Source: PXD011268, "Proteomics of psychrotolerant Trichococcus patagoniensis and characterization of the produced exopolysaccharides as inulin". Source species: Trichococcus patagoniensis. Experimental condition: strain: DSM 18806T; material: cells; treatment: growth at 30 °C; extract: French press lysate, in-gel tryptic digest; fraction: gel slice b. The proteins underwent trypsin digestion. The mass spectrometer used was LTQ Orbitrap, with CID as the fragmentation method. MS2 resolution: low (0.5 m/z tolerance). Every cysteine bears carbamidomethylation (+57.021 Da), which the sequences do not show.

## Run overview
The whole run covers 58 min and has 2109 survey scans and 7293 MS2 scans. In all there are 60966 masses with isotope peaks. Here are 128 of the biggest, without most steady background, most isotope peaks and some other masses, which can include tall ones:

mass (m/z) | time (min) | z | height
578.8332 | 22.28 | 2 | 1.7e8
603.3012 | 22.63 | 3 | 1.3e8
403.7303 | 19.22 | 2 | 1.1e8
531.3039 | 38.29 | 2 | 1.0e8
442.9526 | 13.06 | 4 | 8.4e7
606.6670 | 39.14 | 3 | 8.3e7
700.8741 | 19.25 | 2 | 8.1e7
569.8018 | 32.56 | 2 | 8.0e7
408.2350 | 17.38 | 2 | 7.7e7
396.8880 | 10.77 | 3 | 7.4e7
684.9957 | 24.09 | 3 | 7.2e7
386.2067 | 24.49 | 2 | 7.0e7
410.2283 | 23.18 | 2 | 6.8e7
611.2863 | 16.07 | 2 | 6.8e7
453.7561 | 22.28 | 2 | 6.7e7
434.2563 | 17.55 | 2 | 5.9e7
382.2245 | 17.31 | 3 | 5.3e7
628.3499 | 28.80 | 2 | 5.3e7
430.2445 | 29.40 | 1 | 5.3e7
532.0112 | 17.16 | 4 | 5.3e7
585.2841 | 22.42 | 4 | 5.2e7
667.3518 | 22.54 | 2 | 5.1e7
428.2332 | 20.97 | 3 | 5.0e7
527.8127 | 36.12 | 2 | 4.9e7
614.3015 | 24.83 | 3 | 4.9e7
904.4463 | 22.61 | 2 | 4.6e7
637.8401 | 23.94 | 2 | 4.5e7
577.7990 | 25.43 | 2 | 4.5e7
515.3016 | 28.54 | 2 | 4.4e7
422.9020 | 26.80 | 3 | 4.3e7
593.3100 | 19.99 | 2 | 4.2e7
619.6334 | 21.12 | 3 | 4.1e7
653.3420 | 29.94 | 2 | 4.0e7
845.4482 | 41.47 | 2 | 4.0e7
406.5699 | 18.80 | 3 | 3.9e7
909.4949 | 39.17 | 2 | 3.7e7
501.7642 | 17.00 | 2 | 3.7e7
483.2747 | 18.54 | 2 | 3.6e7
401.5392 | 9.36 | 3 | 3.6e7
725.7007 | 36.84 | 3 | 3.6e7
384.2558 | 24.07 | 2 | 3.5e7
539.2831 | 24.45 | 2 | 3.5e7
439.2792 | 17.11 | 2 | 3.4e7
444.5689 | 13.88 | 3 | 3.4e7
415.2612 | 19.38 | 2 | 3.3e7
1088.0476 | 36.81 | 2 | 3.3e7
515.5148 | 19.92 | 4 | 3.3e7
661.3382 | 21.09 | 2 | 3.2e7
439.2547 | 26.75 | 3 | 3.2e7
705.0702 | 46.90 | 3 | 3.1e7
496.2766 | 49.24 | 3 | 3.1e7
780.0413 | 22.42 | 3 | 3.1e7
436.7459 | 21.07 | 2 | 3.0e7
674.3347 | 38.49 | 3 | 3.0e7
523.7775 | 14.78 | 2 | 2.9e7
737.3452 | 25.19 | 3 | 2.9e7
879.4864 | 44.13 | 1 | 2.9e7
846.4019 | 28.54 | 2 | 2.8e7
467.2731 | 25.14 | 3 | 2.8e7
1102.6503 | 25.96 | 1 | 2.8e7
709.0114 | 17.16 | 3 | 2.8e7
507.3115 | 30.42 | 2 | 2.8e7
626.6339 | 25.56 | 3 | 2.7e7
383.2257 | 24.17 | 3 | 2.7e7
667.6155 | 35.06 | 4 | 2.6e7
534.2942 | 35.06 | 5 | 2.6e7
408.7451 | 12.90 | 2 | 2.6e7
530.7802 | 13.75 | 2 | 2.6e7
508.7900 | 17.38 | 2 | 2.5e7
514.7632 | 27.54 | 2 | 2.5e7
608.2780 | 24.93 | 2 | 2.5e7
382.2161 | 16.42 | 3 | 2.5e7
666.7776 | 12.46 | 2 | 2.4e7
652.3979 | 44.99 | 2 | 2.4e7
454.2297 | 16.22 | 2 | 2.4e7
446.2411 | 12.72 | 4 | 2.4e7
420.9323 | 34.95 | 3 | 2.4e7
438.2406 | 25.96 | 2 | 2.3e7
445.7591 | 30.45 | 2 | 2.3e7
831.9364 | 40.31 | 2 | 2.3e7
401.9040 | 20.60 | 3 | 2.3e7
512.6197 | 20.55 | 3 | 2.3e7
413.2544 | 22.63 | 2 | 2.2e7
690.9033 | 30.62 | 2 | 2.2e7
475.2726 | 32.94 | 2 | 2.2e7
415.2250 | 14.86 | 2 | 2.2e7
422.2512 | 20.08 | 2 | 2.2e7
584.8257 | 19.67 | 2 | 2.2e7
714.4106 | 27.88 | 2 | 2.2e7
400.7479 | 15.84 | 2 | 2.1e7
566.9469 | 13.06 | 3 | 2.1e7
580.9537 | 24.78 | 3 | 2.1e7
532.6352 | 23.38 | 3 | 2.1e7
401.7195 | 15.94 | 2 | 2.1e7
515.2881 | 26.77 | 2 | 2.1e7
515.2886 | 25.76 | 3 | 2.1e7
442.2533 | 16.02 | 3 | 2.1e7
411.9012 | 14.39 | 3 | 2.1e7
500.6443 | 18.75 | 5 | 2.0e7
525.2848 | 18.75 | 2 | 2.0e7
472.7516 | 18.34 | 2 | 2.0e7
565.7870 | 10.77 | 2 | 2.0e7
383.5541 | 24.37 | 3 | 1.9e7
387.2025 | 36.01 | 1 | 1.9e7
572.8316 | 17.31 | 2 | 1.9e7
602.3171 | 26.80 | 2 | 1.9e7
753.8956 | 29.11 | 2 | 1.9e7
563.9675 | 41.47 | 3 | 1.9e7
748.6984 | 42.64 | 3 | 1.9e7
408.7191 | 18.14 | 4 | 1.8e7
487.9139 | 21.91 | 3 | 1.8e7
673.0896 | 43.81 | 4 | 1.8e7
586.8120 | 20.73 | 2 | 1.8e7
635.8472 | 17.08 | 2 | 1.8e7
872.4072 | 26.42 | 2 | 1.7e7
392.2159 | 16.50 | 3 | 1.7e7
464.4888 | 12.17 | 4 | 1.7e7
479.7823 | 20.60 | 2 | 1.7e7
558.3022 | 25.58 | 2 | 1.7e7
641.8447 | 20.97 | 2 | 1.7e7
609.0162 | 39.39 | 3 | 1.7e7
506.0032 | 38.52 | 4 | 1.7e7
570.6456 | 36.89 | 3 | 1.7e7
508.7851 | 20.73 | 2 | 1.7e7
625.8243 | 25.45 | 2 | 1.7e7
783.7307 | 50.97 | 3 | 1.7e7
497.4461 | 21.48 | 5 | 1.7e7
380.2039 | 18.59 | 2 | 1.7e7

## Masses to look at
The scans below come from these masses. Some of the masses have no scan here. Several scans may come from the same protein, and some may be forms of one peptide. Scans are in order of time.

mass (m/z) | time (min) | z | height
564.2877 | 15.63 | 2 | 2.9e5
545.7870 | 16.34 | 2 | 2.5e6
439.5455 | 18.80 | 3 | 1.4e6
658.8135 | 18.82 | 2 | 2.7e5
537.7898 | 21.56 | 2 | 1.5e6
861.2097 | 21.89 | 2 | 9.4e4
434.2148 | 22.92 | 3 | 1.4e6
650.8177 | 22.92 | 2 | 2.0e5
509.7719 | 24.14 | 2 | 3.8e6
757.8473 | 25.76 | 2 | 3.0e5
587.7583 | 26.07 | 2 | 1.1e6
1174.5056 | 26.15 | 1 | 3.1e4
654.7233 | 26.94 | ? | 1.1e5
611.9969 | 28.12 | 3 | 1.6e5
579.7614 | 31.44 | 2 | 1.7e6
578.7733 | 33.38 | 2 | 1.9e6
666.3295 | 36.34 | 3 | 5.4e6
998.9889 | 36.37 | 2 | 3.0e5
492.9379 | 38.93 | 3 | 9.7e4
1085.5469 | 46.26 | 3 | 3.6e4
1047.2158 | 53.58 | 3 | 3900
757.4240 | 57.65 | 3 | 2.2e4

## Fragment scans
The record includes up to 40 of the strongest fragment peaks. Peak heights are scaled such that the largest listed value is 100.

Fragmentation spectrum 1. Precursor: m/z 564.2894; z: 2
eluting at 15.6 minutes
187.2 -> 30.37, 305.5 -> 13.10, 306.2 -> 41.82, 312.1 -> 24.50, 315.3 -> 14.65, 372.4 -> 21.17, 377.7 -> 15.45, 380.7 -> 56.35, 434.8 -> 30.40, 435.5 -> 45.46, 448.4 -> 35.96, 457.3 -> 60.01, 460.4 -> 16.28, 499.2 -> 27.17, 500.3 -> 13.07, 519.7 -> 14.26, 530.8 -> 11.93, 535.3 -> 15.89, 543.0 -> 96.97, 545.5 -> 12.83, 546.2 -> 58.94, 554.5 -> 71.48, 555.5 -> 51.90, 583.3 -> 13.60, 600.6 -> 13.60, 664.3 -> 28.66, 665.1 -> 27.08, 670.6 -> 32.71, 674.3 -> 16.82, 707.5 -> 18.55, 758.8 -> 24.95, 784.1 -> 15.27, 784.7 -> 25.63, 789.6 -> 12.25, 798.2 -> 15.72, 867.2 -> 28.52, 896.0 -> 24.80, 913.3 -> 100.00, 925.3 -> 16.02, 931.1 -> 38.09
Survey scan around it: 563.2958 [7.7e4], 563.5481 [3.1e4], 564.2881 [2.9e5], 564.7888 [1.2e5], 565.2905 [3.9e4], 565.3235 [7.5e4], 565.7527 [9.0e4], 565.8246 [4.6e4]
Leading candidate: TLEETELHR, very likely, 90%
Protein: GTPase HflX (hflX, A0A2T5IKH8)
Peak assignments: 312.1 [y2], 554.5 [y4], 784.7 [y6], 913.3 [y7], 457.3 [y7^2], 187.2 [a2]

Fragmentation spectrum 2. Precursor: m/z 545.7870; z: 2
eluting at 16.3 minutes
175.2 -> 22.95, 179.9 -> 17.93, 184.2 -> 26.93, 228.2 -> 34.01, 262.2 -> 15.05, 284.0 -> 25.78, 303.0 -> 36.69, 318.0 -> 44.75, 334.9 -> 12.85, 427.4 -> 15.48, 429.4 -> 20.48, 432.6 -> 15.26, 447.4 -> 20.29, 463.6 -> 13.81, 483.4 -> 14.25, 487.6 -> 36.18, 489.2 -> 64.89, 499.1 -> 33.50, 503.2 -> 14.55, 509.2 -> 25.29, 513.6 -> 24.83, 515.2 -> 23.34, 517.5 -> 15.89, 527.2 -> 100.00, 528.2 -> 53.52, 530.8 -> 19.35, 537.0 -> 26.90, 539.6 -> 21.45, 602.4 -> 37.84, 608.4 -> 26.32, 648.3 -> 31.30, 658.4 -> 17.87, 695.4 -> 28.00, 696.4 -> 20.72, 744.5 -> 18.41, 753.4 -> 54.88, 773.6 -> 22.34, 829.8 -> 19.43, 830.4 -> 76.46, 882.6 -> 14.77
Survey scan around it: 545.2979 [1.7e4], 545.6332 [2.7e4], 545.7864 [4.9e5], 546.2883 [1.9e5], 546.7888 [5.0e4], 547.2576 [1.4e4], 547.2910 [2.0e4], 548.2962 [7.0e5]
Leading candidate: LM[+15.9949]GQGVNLSR, near certain, 98%
Protein: GTPase HflX (hflX, A0A2T5IKH8)
Peak assignments: 175.2 [y1], 262.2 [y2], 489.2 [y4], 773.6 [y7], 830.4 [y8], 318.0 [b3], 503.2 [b5], 602.4 [b6], 429.4 [b4-NH3], 537.0 [p-H2O^2]

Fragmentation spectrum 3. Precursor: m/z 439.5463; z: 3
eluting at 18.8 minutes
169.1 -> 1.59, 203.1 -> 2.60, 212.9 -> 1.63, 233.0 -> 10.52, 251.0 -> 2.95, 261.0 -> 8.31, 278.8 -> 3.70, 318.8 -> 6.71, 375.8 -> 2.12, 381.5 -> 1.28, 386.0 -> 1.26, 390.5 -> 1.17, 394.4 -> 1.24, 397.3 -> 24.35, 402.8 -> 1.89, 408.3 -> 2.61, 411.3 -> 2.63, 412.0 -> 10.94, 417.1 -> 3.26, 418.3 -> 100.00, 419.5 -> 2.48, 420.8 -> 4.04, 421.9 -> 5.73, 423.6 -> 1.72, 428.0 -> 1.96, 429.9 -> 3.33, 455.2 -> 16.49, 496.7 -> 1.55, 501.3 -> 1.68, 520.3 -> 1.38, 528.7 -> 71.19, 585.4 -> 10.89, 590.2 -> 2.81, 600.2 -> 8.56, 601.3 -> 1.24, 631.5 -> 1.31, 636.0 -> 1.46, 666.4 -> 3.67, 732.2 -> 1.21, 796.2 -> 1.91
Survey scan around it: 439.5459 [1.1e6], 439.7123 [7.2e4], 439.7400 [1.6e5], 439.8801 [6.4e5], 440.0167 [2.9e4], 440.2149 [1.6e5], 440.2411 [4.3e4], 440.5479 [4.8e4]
Leading candidate: M[+15.9949]LFSGEDVM[+15.9949]KK, near certain, 99%
Protein: ATPase subunit of ABC transporter with duplicated ATPase domains (C8U37_1239, A0A2T5IBQ4)
Peak assignments: 421.9 [y3], 318.8 [y5^2], 412.0 [y7^2], 455.2 [y8^2], 528.7 [y9^2], 585.4 [y10^2], 261.0 [b2], 408.3 [b3], 233.0 [a2]

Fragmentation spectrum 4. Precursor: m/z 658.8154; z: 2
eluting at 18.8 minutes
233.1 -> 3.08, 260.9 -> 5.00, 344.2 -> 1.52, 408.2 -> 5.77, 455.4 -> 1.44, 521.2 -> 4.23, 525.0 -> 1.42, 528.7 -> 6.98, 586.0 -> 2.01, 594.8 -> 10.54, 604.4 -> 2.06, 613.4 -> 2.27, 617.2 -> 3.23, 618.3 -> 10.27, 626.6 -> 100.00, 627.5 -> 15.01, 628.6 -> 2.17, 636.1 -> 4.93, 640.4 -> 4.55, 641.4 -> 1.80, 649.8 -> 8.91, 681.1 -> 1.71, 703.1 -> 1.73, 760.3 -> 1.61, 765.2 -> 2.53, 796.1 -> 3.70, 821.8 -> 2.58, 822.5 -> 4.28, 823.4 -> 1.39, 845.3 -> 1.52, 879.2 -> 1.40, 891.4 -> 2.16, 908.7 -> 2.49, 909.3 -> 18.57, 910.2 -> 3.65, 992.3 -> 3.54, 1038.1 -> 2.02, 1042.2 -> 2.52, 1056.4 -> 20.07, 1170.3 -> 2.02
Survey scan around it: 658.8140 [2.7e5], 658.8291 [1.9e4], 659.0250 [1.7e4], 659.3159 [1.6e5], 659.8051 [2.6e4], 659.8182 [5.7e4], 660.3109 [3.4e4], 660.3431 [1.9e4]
Same neutral mass as scan 3, at another charge and at about the same time. The peaks in common include that scan's b2, b3 and y9^2.
Leading candidate: M[+15.9949]LFSGEDVM[+15.9949]KK, near certain, 99%
Protein: ATPase subunit of ABC transporter with duplicated ATPase domains (C8U37_1239, A0A2T5IBQ4)
Peak assignments: 521.2 [y4], 636.1 [y5], 765.2 [y6], 822.5 [y7], 909.3 [y8], 1056.4 [y9], 528.7 [y9^2], 260.9 [b2], 408.2 [b3], 796.1 [b7], 1042.2 [b9], 1170.3 [b10], 618.3 [y5-H2O], 891.4 [y8-H2O], 233.1 [a2], 649.8 [p-H2O^2], 823.4 [y7 13C], 910.2 [y8 13C]

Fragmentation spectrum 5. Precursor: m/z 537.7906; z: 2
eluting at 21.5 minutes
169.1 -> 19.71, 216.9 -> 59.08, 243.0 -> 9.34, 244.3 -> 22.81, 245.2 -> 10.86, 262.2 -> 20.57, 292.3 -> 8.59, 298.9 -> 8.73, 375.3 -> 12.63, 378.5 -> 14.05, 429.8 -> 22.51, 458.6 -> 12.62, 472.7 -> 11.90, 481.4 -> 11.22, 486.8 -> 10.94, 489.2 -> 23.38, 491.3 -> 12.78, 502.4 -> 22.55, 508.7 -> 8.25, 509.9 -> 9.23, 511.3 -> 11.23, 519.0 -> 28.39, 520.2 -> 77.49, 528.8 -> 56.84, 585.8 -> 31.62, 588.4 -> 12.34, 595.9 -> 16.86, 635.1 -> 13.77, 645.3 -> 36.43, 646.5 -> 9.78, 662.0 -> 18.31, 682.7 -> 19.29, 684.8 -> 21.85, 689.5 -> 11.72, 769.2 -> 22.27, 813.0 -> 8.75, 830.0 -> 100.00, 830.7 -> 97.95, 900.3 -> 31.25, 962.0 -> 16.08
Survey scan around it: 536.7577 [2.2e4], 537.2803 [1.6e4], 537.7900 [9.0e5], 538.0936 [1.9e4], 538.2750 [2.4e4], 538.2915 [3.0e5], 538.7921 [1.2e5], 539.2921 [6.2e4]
Against scan 2, this peptide measures about 15.99 Da lighter. The peaks in common include that scan's y2, y4 and y8.
Leading candidate: LMGQGVNLSR, near certain, 99%
Protein: GTPase HflX (hflX, A0A2T5IKH8)
Peak assignments: 262.2 [y2], 375.3 [y3], 489.2 [y4], 588.4 [y5], 645.3 [y6], 830.7 [y8], 481.4 [y9^2], 900.3 [b9], 216.9 [a2], 528.8 [p-H2O^2], 646.5 [y6 13C]

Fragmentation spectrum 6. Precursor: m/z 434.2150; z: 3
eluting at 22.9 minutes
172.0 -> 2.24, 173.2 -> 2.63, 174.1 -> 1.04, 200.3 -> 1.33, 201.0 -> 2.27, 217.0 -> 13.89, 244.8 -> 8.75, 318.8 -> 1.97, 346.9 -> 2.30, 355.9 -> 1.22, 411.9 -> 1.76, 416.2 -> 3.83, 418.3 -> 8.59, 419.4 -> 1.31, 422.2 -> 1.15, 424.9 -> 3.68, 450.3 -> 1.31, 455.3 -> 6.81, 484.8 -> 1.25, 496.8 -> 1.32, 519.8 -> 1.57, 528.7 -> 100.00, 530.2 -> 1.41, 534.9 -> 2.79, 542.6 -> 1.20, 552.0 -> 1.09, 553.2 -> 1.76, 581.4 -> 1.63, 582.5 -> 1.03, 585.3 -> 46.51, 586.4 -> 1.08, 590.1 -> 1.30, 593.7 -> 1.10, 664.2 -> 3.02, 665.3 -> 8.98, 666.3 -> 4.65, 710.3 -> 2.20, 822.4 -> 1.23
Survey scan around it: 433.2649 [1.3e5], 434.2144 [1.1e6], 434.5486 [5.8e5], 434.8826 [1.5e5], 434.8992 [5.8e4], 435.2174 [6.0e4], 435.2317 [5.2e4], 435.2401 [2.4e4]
Relative to scan 3, this peptide measures about 15.99 Da lighter. The peaks in common include that scan's y8^2, y9^2 and y10^2. Moved by the same mass: that scan's b2 to 244.8.
Leading candidate: MLFSGEDVM[+15.9949]KK, near certain, 99%
Protein: ATPase subunit of ABC transporter with duplicated ATPase domains (C8U37_1239, A0A2T5IBQ4)
Peak assignments: 455.3 [y8^2], 528.7 [y9^2], 585.3 [y10^2], 244.8 [b2], 665.3 [b6], 217.0 [a2], 666.3 [b6 13C]

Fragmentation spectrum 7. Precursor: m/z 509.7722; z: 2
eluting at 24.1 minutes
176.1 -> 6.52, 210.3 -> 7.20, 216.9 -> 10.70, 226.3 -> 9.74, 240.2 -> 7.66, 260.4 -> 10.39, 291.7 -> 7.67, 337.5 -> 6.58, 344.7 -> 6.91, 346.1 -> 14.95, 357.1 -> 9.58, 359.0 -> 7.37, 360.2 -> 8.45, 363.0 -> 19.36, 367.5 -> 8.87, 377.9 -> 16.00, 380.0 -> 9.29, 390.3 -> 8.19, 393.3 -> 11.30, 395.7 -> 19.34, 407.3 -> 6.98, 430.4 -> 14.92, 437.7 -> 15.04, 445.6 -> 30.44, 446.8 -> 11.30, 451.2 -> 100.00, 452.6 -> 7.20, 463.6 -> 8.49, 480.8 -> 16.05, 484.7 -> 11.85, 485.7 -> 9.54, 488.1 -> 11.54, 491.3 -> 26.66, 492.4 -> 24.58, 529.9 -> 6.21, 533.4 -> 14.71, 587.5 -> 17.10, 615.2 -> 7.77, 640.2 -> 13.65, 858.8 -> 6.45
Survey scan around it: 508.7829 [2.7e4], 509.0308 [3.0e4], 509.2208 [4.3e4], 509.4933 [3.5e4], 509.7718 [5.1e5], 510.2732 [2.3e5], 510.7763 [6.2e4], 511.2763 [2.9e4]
Leading candidate: no confident match

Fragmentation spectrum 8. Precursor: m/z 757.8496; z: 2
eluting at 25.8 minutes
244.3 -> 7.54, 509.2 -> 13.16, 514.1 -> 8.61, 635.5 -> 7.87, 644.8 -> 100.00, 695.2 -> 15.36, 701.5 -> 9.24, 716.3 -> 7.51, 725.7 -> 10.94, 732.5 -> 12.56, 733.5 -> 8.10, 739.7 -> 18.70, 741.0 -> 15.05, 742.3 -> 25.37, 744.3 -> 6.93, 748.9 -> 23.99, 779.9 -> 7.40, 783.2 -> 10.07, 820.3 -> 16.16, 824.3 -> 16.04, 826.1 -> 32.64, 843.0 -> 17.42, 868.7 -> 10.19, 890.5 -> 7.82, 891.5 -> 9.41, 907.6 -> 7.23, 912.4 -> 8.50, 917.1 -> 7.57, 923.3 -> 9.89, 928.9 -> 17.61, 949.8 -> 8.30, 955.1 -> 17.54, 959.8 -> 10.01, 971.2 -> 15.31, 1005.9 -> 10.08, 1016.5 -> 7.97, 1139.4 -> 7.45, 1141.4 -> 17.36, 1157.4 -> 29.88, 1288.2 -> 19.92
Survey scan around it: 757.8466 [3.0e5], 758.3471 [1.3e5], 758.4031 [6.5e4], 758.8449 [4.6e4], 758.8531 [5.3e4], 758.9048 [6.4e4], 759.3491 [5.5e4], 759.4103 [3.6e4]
Leading candidate: ILM[+15.9949]GEMEADGGTFK, toss-up, 50%; ILMGEM[+15.9949]EADGGTFK, toss-up, 45%
Too few site-determining ions to place the modification firmly.
Protein: ATPase subunit of ABC transporter with duplicated ATPase domains (C8U37_1239, A0A2T5IBQ4)
Peak assignments, taking the likeliest candidate: 509.2 [y5], 695.2 [y7], 824.3 [y8], 955.1 [y9], 1141.4 [y11], 644.8 [y12^2], 701.5 [y13^2], 820.3 [b7], 891.5 [b8], 748.9 [p-H2O^2]

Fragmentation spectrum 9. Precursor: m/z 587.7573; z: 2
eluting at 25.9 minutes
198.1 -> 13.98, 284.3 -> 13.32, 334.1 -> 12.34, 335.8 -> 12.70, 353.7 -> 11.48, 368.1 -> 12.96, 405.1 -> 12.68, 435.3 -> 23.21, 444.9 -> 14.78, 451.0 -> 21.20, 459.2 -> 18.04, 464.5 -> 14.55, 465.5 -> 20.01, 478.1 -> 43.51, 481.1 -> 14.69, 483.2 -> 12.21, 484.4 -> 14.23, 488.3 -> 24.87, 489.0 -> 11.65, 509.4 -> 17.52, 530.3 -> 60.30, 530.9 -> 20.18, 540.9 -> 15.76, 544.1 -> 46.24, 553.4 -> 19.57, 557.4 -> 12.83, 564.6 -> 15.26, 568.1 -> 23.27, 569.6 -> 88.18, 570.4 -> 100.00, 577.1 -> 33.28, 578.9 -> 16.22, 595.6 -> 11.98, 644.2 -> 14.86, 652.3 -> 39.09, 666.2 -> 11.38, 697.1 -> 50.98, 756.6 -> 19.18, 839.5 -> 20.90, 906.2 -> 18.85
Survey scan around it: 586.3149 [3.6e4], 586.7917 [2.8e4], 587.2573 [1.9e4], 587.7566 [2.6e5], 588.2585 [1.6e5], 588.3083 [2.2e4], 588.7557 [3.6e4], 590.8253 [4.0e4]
Leading candidate: DGYDFVPM[+15.9949]SK, very likely, 95%
Protein: Carbon starvation protein CstA (C8U37_12813, A0A2T5I9I1)
Peak assignments: 478.1 [y4], 577.1 [y5], 839.5 [y7], 530.3 [y9^2], 335.8 [b3], 451.0 [b4], 697.1 [b6], 578.9 [p-H2O^2]

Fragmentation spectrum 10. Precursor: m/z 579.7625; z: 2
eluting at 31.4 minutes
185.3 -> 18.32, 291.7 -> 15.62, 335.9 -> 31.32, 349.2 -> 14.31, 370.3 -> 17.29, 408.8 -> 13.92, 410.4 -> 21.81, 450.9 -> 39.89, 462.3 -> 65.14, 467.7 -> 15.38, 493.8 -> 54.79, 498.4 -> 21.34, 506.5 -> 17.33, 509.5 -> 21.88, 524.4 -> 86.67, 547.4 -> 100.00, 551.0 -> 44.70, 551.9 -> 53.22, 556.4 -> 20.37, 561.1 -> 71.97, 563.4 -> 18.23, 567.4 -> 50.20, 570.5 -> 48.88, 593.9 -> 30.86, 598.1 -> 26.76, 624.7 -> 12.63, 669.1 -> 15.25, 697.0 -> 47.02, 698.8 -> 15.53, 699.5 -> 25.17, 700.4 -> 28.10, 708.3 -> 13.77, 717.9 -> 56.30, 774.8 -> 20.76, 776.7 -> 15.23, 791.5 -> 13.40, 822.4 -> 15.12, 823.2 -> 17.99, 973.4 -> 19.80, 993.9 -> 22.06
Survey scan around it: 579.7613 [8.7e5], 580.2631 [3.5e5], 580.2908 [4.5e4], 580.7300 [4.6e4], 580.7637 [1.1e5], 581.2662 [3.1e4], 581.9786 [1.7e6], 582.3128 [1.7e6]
Relative to scan 9, the neutral mass is about 15.99 Da lighter. Recurring here: scan 9's b3, b4 and b6. Moved by the same mass: that scan's y4 to 462.3, y5 to 561.1, y7 to 823.2.
Leading candidate: DGYDFVPMSK, near certain, 99%
Protein: Carbon starvation protein CstA (C8U37_12813, A0A2T5I9I1)
Peak assignments: 462.3 [y4], 561.1 [y5], 708.3 [y6], 823.2 [y7], 493.8 [y8^2], 335.9 [b3], 450.9 [b4], 598.1 [b5], 697.0 [b6], 669.1 [a6], 570.5 [p-H2O^2]

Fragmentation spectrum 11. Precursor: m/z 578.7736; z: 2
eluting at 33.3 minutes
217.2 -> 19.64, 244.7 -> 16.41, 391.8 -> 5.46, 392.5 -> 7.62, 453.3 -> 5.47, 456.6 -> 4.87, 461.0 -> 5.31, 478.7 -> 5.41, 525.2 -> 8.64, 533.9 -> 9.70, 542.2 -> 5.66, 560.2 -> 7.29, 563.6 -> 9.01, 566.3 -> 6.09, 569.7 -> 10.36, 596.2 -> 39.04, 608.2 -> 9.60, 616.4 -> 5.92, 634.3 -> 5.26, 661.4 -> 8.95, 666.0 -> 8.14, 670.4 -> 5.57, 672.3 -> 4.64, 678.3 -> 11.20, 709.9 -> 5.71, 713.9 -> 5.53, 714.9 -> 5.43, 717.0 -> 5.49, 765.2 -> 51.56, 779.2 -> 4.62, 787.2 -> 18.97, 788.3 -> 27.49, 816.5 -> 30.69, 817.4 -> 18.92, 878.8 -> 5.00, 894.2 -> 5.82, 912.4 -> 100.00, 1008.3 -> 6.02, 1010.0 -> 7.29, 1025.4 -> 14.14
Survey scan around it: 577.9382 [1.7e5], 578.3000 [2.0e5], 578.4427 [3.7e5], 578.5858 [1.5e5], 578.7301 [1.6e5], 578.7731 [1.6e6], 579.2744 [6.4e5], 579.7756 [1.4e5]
Leading candidate: MLFSGEDVMK, near certain, 99%
Protein: ATPase subunit of ABC transporter with duplicated ATPase domains (C8U37_1239, A0A2T5IBQ4)
Peak assignments: 678.3 [y6], 765.2 [y7], 912.4 [y8], 456.6 [y8^2], 1025.4 [y9], 894.2 [y8-H2O], 1008.3 [y9-NH3], 217.2 [a2], 569.7 [p-H2O^2]

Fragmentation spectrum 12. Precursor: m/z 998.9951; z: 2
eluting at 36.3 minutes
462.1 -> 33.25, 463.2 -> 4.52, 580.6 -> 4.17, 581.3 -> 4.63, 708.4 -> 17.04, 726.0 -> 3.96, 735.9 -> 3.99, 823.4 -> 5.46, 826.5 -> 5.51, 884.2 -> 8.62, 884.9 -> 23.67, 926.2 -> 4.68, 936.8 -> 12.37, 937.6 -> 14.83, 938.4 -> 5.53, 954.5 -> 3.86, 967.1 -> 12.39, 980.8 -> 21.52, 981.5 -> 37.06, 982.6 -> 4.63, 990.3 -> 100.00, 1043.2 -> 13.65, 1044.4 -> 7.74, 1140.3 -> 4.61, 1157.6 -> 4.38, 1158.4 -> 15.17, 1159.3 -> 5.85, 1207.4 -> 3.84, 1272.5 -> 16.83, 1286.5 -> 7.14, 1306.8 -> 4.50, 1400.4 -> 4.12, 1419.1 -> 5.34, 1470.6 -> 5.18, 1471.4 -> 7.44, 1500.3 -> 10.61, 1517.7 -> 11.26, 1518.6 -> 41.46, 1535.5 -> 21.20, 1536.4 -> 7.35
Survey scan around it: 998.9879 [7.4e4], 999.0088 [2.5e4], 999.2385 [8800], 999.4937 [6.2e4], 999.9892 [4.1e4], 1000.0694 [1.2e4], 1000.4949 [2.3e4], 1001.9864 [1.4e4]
Against scan 10, this peptide measures about 838.47 Da heavier. Shared peaks include scan 10's y4, y6 and y7. Moved by the same mass: scan 10's b6 to 1535.5 (b14 here).
Leading candidate: QTPAEALKDGYDFVPMSK, near certain, 99%
Protein: Carbon starvation protein CstA (C8U37_12813, A0A2T5I9I1)
Peak assignments: 462.1 [y4], 708.4 [y6], 823.4 [y7], 1043.2 [y9], 1158.4 [y10], 1286.5 [y11], 1470.6 [y13], 735.9 [y13^2], 884.9 [y16^2], 954.5 [b9], 1535.5 [b14], 1140.3 [y10-H2O], 581.3 [b6-NH3], 1157.6 [b11-NH3], 1272.5 [b12-NH3], 1517.7 [b14-H2O], 1518.6 [b14-NH3], 990.3 [p-H2O^2], 463.2 [y4 13C], 1044.4 [y9 13C], 1159.3 [y10 13C], 1536.4 [b14 13C]

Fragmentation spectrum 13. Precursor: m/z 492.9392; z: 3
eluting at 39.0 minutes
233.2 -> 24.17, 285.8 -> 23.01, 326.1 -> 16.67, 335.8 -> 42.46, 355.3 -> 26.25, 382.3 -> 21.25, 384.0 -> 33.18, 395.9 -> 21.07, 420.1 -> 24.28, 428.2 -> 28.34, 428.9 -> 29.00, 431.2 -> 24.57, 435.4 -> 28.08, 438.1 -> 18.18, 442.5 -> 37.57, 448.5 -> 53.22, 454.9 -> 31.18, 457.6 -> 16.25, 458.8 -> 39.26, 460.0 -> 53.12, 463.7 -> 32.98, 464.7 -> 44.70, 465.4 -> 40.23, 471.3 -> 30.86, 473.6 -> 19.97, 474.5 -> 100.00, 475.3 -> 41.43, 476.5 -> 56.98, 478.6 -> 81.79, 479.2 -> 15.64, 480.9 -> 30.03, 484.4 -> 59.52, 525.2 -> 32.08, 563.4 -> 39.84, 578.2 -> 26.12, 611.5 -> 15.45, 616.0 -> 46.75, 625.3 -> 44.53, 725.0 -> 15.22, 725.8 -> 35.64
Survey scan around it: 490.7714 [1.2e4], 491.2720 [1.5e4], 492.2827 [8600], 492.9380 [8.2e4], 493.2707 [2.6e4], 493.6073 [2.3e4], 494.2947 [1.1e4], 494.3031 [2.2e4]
Leading candidate: unknown

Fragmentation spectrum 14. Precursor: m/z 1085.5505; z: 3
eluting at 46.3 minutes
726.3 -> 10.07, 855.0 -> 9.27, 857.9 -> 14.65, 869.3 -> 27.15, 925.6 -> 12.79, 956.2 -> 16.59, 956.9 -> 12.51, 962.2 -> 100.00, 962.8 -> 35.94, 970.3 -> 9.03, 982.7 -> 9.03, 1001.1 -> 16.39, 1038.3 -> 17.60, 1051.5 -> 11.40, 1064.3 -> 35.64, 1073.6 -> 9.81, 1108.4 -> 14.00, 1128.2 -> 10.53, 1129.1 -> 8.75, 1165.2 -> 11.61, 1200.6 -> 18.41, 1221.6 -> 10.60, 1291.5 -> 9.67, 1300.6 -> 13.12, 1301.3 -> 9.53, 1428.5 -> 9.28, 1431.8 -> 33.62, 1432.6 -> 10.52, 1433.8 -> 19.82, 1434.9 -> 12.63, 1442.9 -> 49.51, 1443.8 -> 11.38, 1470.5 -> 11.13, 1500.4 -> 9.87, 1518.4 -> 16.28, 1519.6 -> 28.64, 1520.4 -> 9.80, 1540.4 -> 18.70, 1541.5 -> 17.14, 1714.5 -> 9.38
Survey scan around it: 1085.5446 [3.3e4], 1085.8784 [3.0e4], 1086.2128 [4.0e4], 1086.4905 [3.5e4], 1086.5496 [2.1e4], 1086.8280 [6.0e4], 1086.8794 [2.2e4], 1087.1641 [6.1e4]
Leading candidate: AALDPESELLNDHLPIGTFASADEAPAVAVAK plus a sodium ion in place of a proton (+21.982 Da), site not determined, toss-up, 40%
Protein: Carbon starvation protein CstA (C8U37_12813, A0A2T5I9I1), if the peptide is right
Peak assignments: 726.3 [y8], 970.3 [y10], 1051.5 [y21^2], 1108.4 [y22^2], 1165.2 [y23^2], 1221.6 [y24^2], 1442.9 [y28^2], 962.2 [y28^3], 1500.4 [y29^2], 1038.3 [y30^3], 1064.3 [b20^2], 1200.6 [b23^2], 1300.6 [b25^2], 1519.6 [b30^2], 857.9 [y18^2 or y25^3]

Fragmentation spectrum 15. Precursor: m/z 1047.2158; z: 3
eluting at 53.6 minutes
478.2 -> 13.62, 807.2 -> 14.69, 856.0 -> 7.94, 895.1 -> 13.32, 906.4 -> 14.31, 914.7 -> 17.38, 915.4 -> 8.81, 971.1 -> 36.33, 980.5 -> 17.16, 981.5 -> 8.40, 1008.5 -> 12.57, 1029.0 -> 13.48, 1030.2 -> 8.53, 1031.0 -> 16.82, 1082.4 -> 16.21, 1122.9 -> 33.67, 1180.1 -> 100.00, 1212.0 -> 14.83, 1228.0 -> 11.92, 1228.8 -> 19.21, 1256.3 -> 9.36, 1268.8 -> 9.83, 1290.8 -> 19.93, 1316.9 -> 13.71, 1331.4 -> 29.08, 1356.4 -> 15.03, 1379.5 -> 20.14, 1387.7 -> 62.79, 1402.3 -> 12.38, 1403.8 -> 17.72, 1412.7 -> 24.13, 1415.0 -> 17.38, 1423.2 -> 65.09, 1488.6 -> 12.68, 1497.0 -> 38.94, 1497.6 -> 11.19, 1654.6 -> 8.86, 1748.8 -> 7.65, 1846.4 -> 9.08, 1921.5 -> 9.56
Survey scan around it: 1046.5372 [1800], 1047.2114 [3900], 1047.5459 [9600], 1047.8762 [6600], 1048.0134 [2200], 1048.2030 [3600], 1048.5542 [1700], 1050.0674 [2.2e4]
Leading candidate: ANVLVLDDPTNHLDLESITALNDGMIAFK, very likely, 90%
Protein: ATPase subunit of ABC transporter with duplicated ATPase domains (C8U37_1239, A0A2T5IBQ4)
Peak assignments: 478.2 [y4], 895.1 [y8], 1008.5 [y9], 1402.3 [b13], 980.5 [b18^2], 1031.0 [b19^2], 1122.9 [b21^2], 1180.1 [b22^2], 1331.4 [b25^2], 1387.7 [b26^2], 1497.0 [b28^2], 971.1 [b18-H2O^2], 807.2 [b15-NH3^2 or b15-H2O^2], 914.7 [b17-H2O^2 or y25^3], 1228.8 [b23-H2O^2 or b23-NH3^2], 1379.5 [b26-NH3^2 or b26-H2O^2], 1415.0 [b27-NH3^2 or b27-H2O^2], 1488.6 [b28-NH3^2 or b28-H2O^2]

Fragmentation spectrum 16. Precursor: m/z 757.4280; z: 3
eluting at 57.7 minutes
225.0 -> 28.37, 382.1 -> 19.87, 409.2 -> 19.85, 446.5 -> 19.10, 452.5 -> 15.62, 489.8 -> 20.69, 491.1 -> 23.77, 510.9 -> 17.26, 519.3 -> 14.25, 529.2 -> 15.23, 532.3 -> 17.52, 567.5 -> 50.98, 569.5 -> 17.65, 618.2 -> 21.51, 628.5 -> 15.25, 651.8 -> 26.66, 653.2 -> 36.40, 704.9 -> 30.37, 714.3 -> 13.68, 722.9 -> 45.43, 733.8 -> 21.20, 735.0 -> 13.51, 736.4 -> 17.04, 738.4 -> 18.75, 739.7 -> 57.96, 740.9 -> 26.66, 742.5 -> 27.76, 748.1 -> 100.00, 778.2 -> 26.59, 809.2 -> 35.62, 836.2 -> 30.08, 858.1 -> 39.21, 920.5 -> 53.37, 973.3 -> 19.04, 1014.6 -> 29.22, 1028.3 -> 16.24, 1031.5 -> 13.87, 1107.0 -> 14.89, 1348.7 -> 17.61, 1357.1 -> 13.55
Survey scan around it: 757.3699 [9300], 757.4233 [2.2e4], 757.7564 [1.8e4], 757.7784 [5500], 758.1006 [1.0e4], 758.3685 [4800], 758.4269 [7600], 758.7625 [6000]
Leading candidate: ELAELTETALGEVVGILTQKR, very likely, 90%
Protein: GTPase HflX (hflX, A0A2T5IKH8)
Peak assignments: 532.3 [y4], 858.1 [y16^2], 653.2 [y18^3], 1014.6 [y19^2], 920.5 [b18^2], 225.0 [b2-H2O], 748.1 [b15-H2O^2]

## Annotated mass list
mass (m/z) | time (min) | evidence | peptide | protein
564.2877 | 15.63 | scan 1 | TLEETELHR | hflX
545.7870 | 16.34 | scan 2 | LM[+15.9949]GQGVNLSR | hflX
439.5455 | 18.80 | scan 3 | M[+15.9949]LFSGEDVM[+15.9949]KK | ATPase subunit of ABC transporter with duplicated ATPase domains (A0A2T5IBQ4)
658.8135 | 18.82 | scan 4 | M[+15.9949]LFSGEDVM[+15.9949]KK | ATPase subunit of ABC transporter with duplicated ATPase domains (A0A2T5IBQ4)
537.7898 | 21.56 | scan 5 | LMGQGVNLSR | hflX
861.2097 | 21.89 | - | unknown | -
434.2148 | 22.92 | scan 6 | MLFSGEDVM[+15.9949]KK | ATPase subunit of ABC transporter with duplicated ATPase domains (A0A2T5IBQ4)
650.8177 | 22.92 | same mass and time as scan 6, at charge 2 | MLFSGEDVM[+15.9949]KK | ATPase subunit of ABC transporter with duplicated ATPase domains (A0A2T5IBQ4)
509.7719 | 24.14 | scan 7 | unknown | -
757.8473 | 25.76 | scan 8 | ILM[+15.9949]GEMEADGGTFK (site uncertain) | ATPase subunit of ABC transporter with duplicated ATPase domains (A0A2T5IBQ4)
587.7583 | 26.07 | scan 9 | DGYDFVPM[+15.9949]SK | Carbon starvation protein CstA (A0A2T5I9I1)
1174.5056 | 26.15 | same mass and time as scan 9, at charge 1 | DGYDFVPM[+15.9949]SK | Carbon starvation protein CstA (A0A2T5I9I1)
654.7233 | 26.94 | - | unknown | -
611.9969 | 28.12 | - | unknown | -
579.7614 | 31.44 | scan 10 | DGYDFVPMSK | Carbon starvation protein CstA (A0A2T5I9I1)
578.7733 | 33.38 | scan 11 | MLFSGEDVMK | ATPase subunit of ABC transporter with duplicated ATPase domains (A0A2T5IBQ4)
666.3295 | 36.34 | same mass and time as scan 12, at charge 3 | QTPAEALKDGYDFVPMSK | Carbon starvation protein CstA (A0A2T5I9I1)
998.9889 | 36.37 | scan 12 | QTPAEALKDGYDFVPMSK | Carbon starvation protein CstA (A0A2T5I9I1)
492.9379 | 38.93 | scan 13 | unknown | -
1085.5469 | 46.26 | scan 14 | AALDPESELLNDHLPIGTFASADEAPAVAVAK with a sodium ion in place of a proton (+21.982 Da); the site is not settled (only a guess) | Carbon starvation protein CstA (A0A2T5I9I1), if the peptide is right
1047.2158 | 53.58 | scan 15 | ANVLVLDDPTNHLDLESITALNDGMIAFK | ATPase subunit of ABC transporter with duplicated ATPase domains (A0A2T5IBQ4)
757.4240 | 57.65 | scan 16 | ELAELTETALGEVVGILTQKR | hflX

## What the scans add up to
- Scans 1, 2, 5 and 16: 3 peptides of GTPase HflX (hflX, A0A2T5IKH8). These scans cover residues 28-48, 135-144 and 176-184 of its 419 residues.
- Scans 3, 4, 6, 8, 11 and 15: 4 peptides of ATPase subunit of ABC transporter with duplicated ATPase domains (C8U37_1239, A0A2T5IBQ4). These scans cover residues 364-377, 427-437 and 459-487 of its 544 residues.
- Scans 9, 10 and 12: 2 peptides of Carbon starvation protein CstA (C8U37_12813, A0A2T5I9I1). These scans cover residues 33-50 of its 501 residues. Scan 14 may belong here too.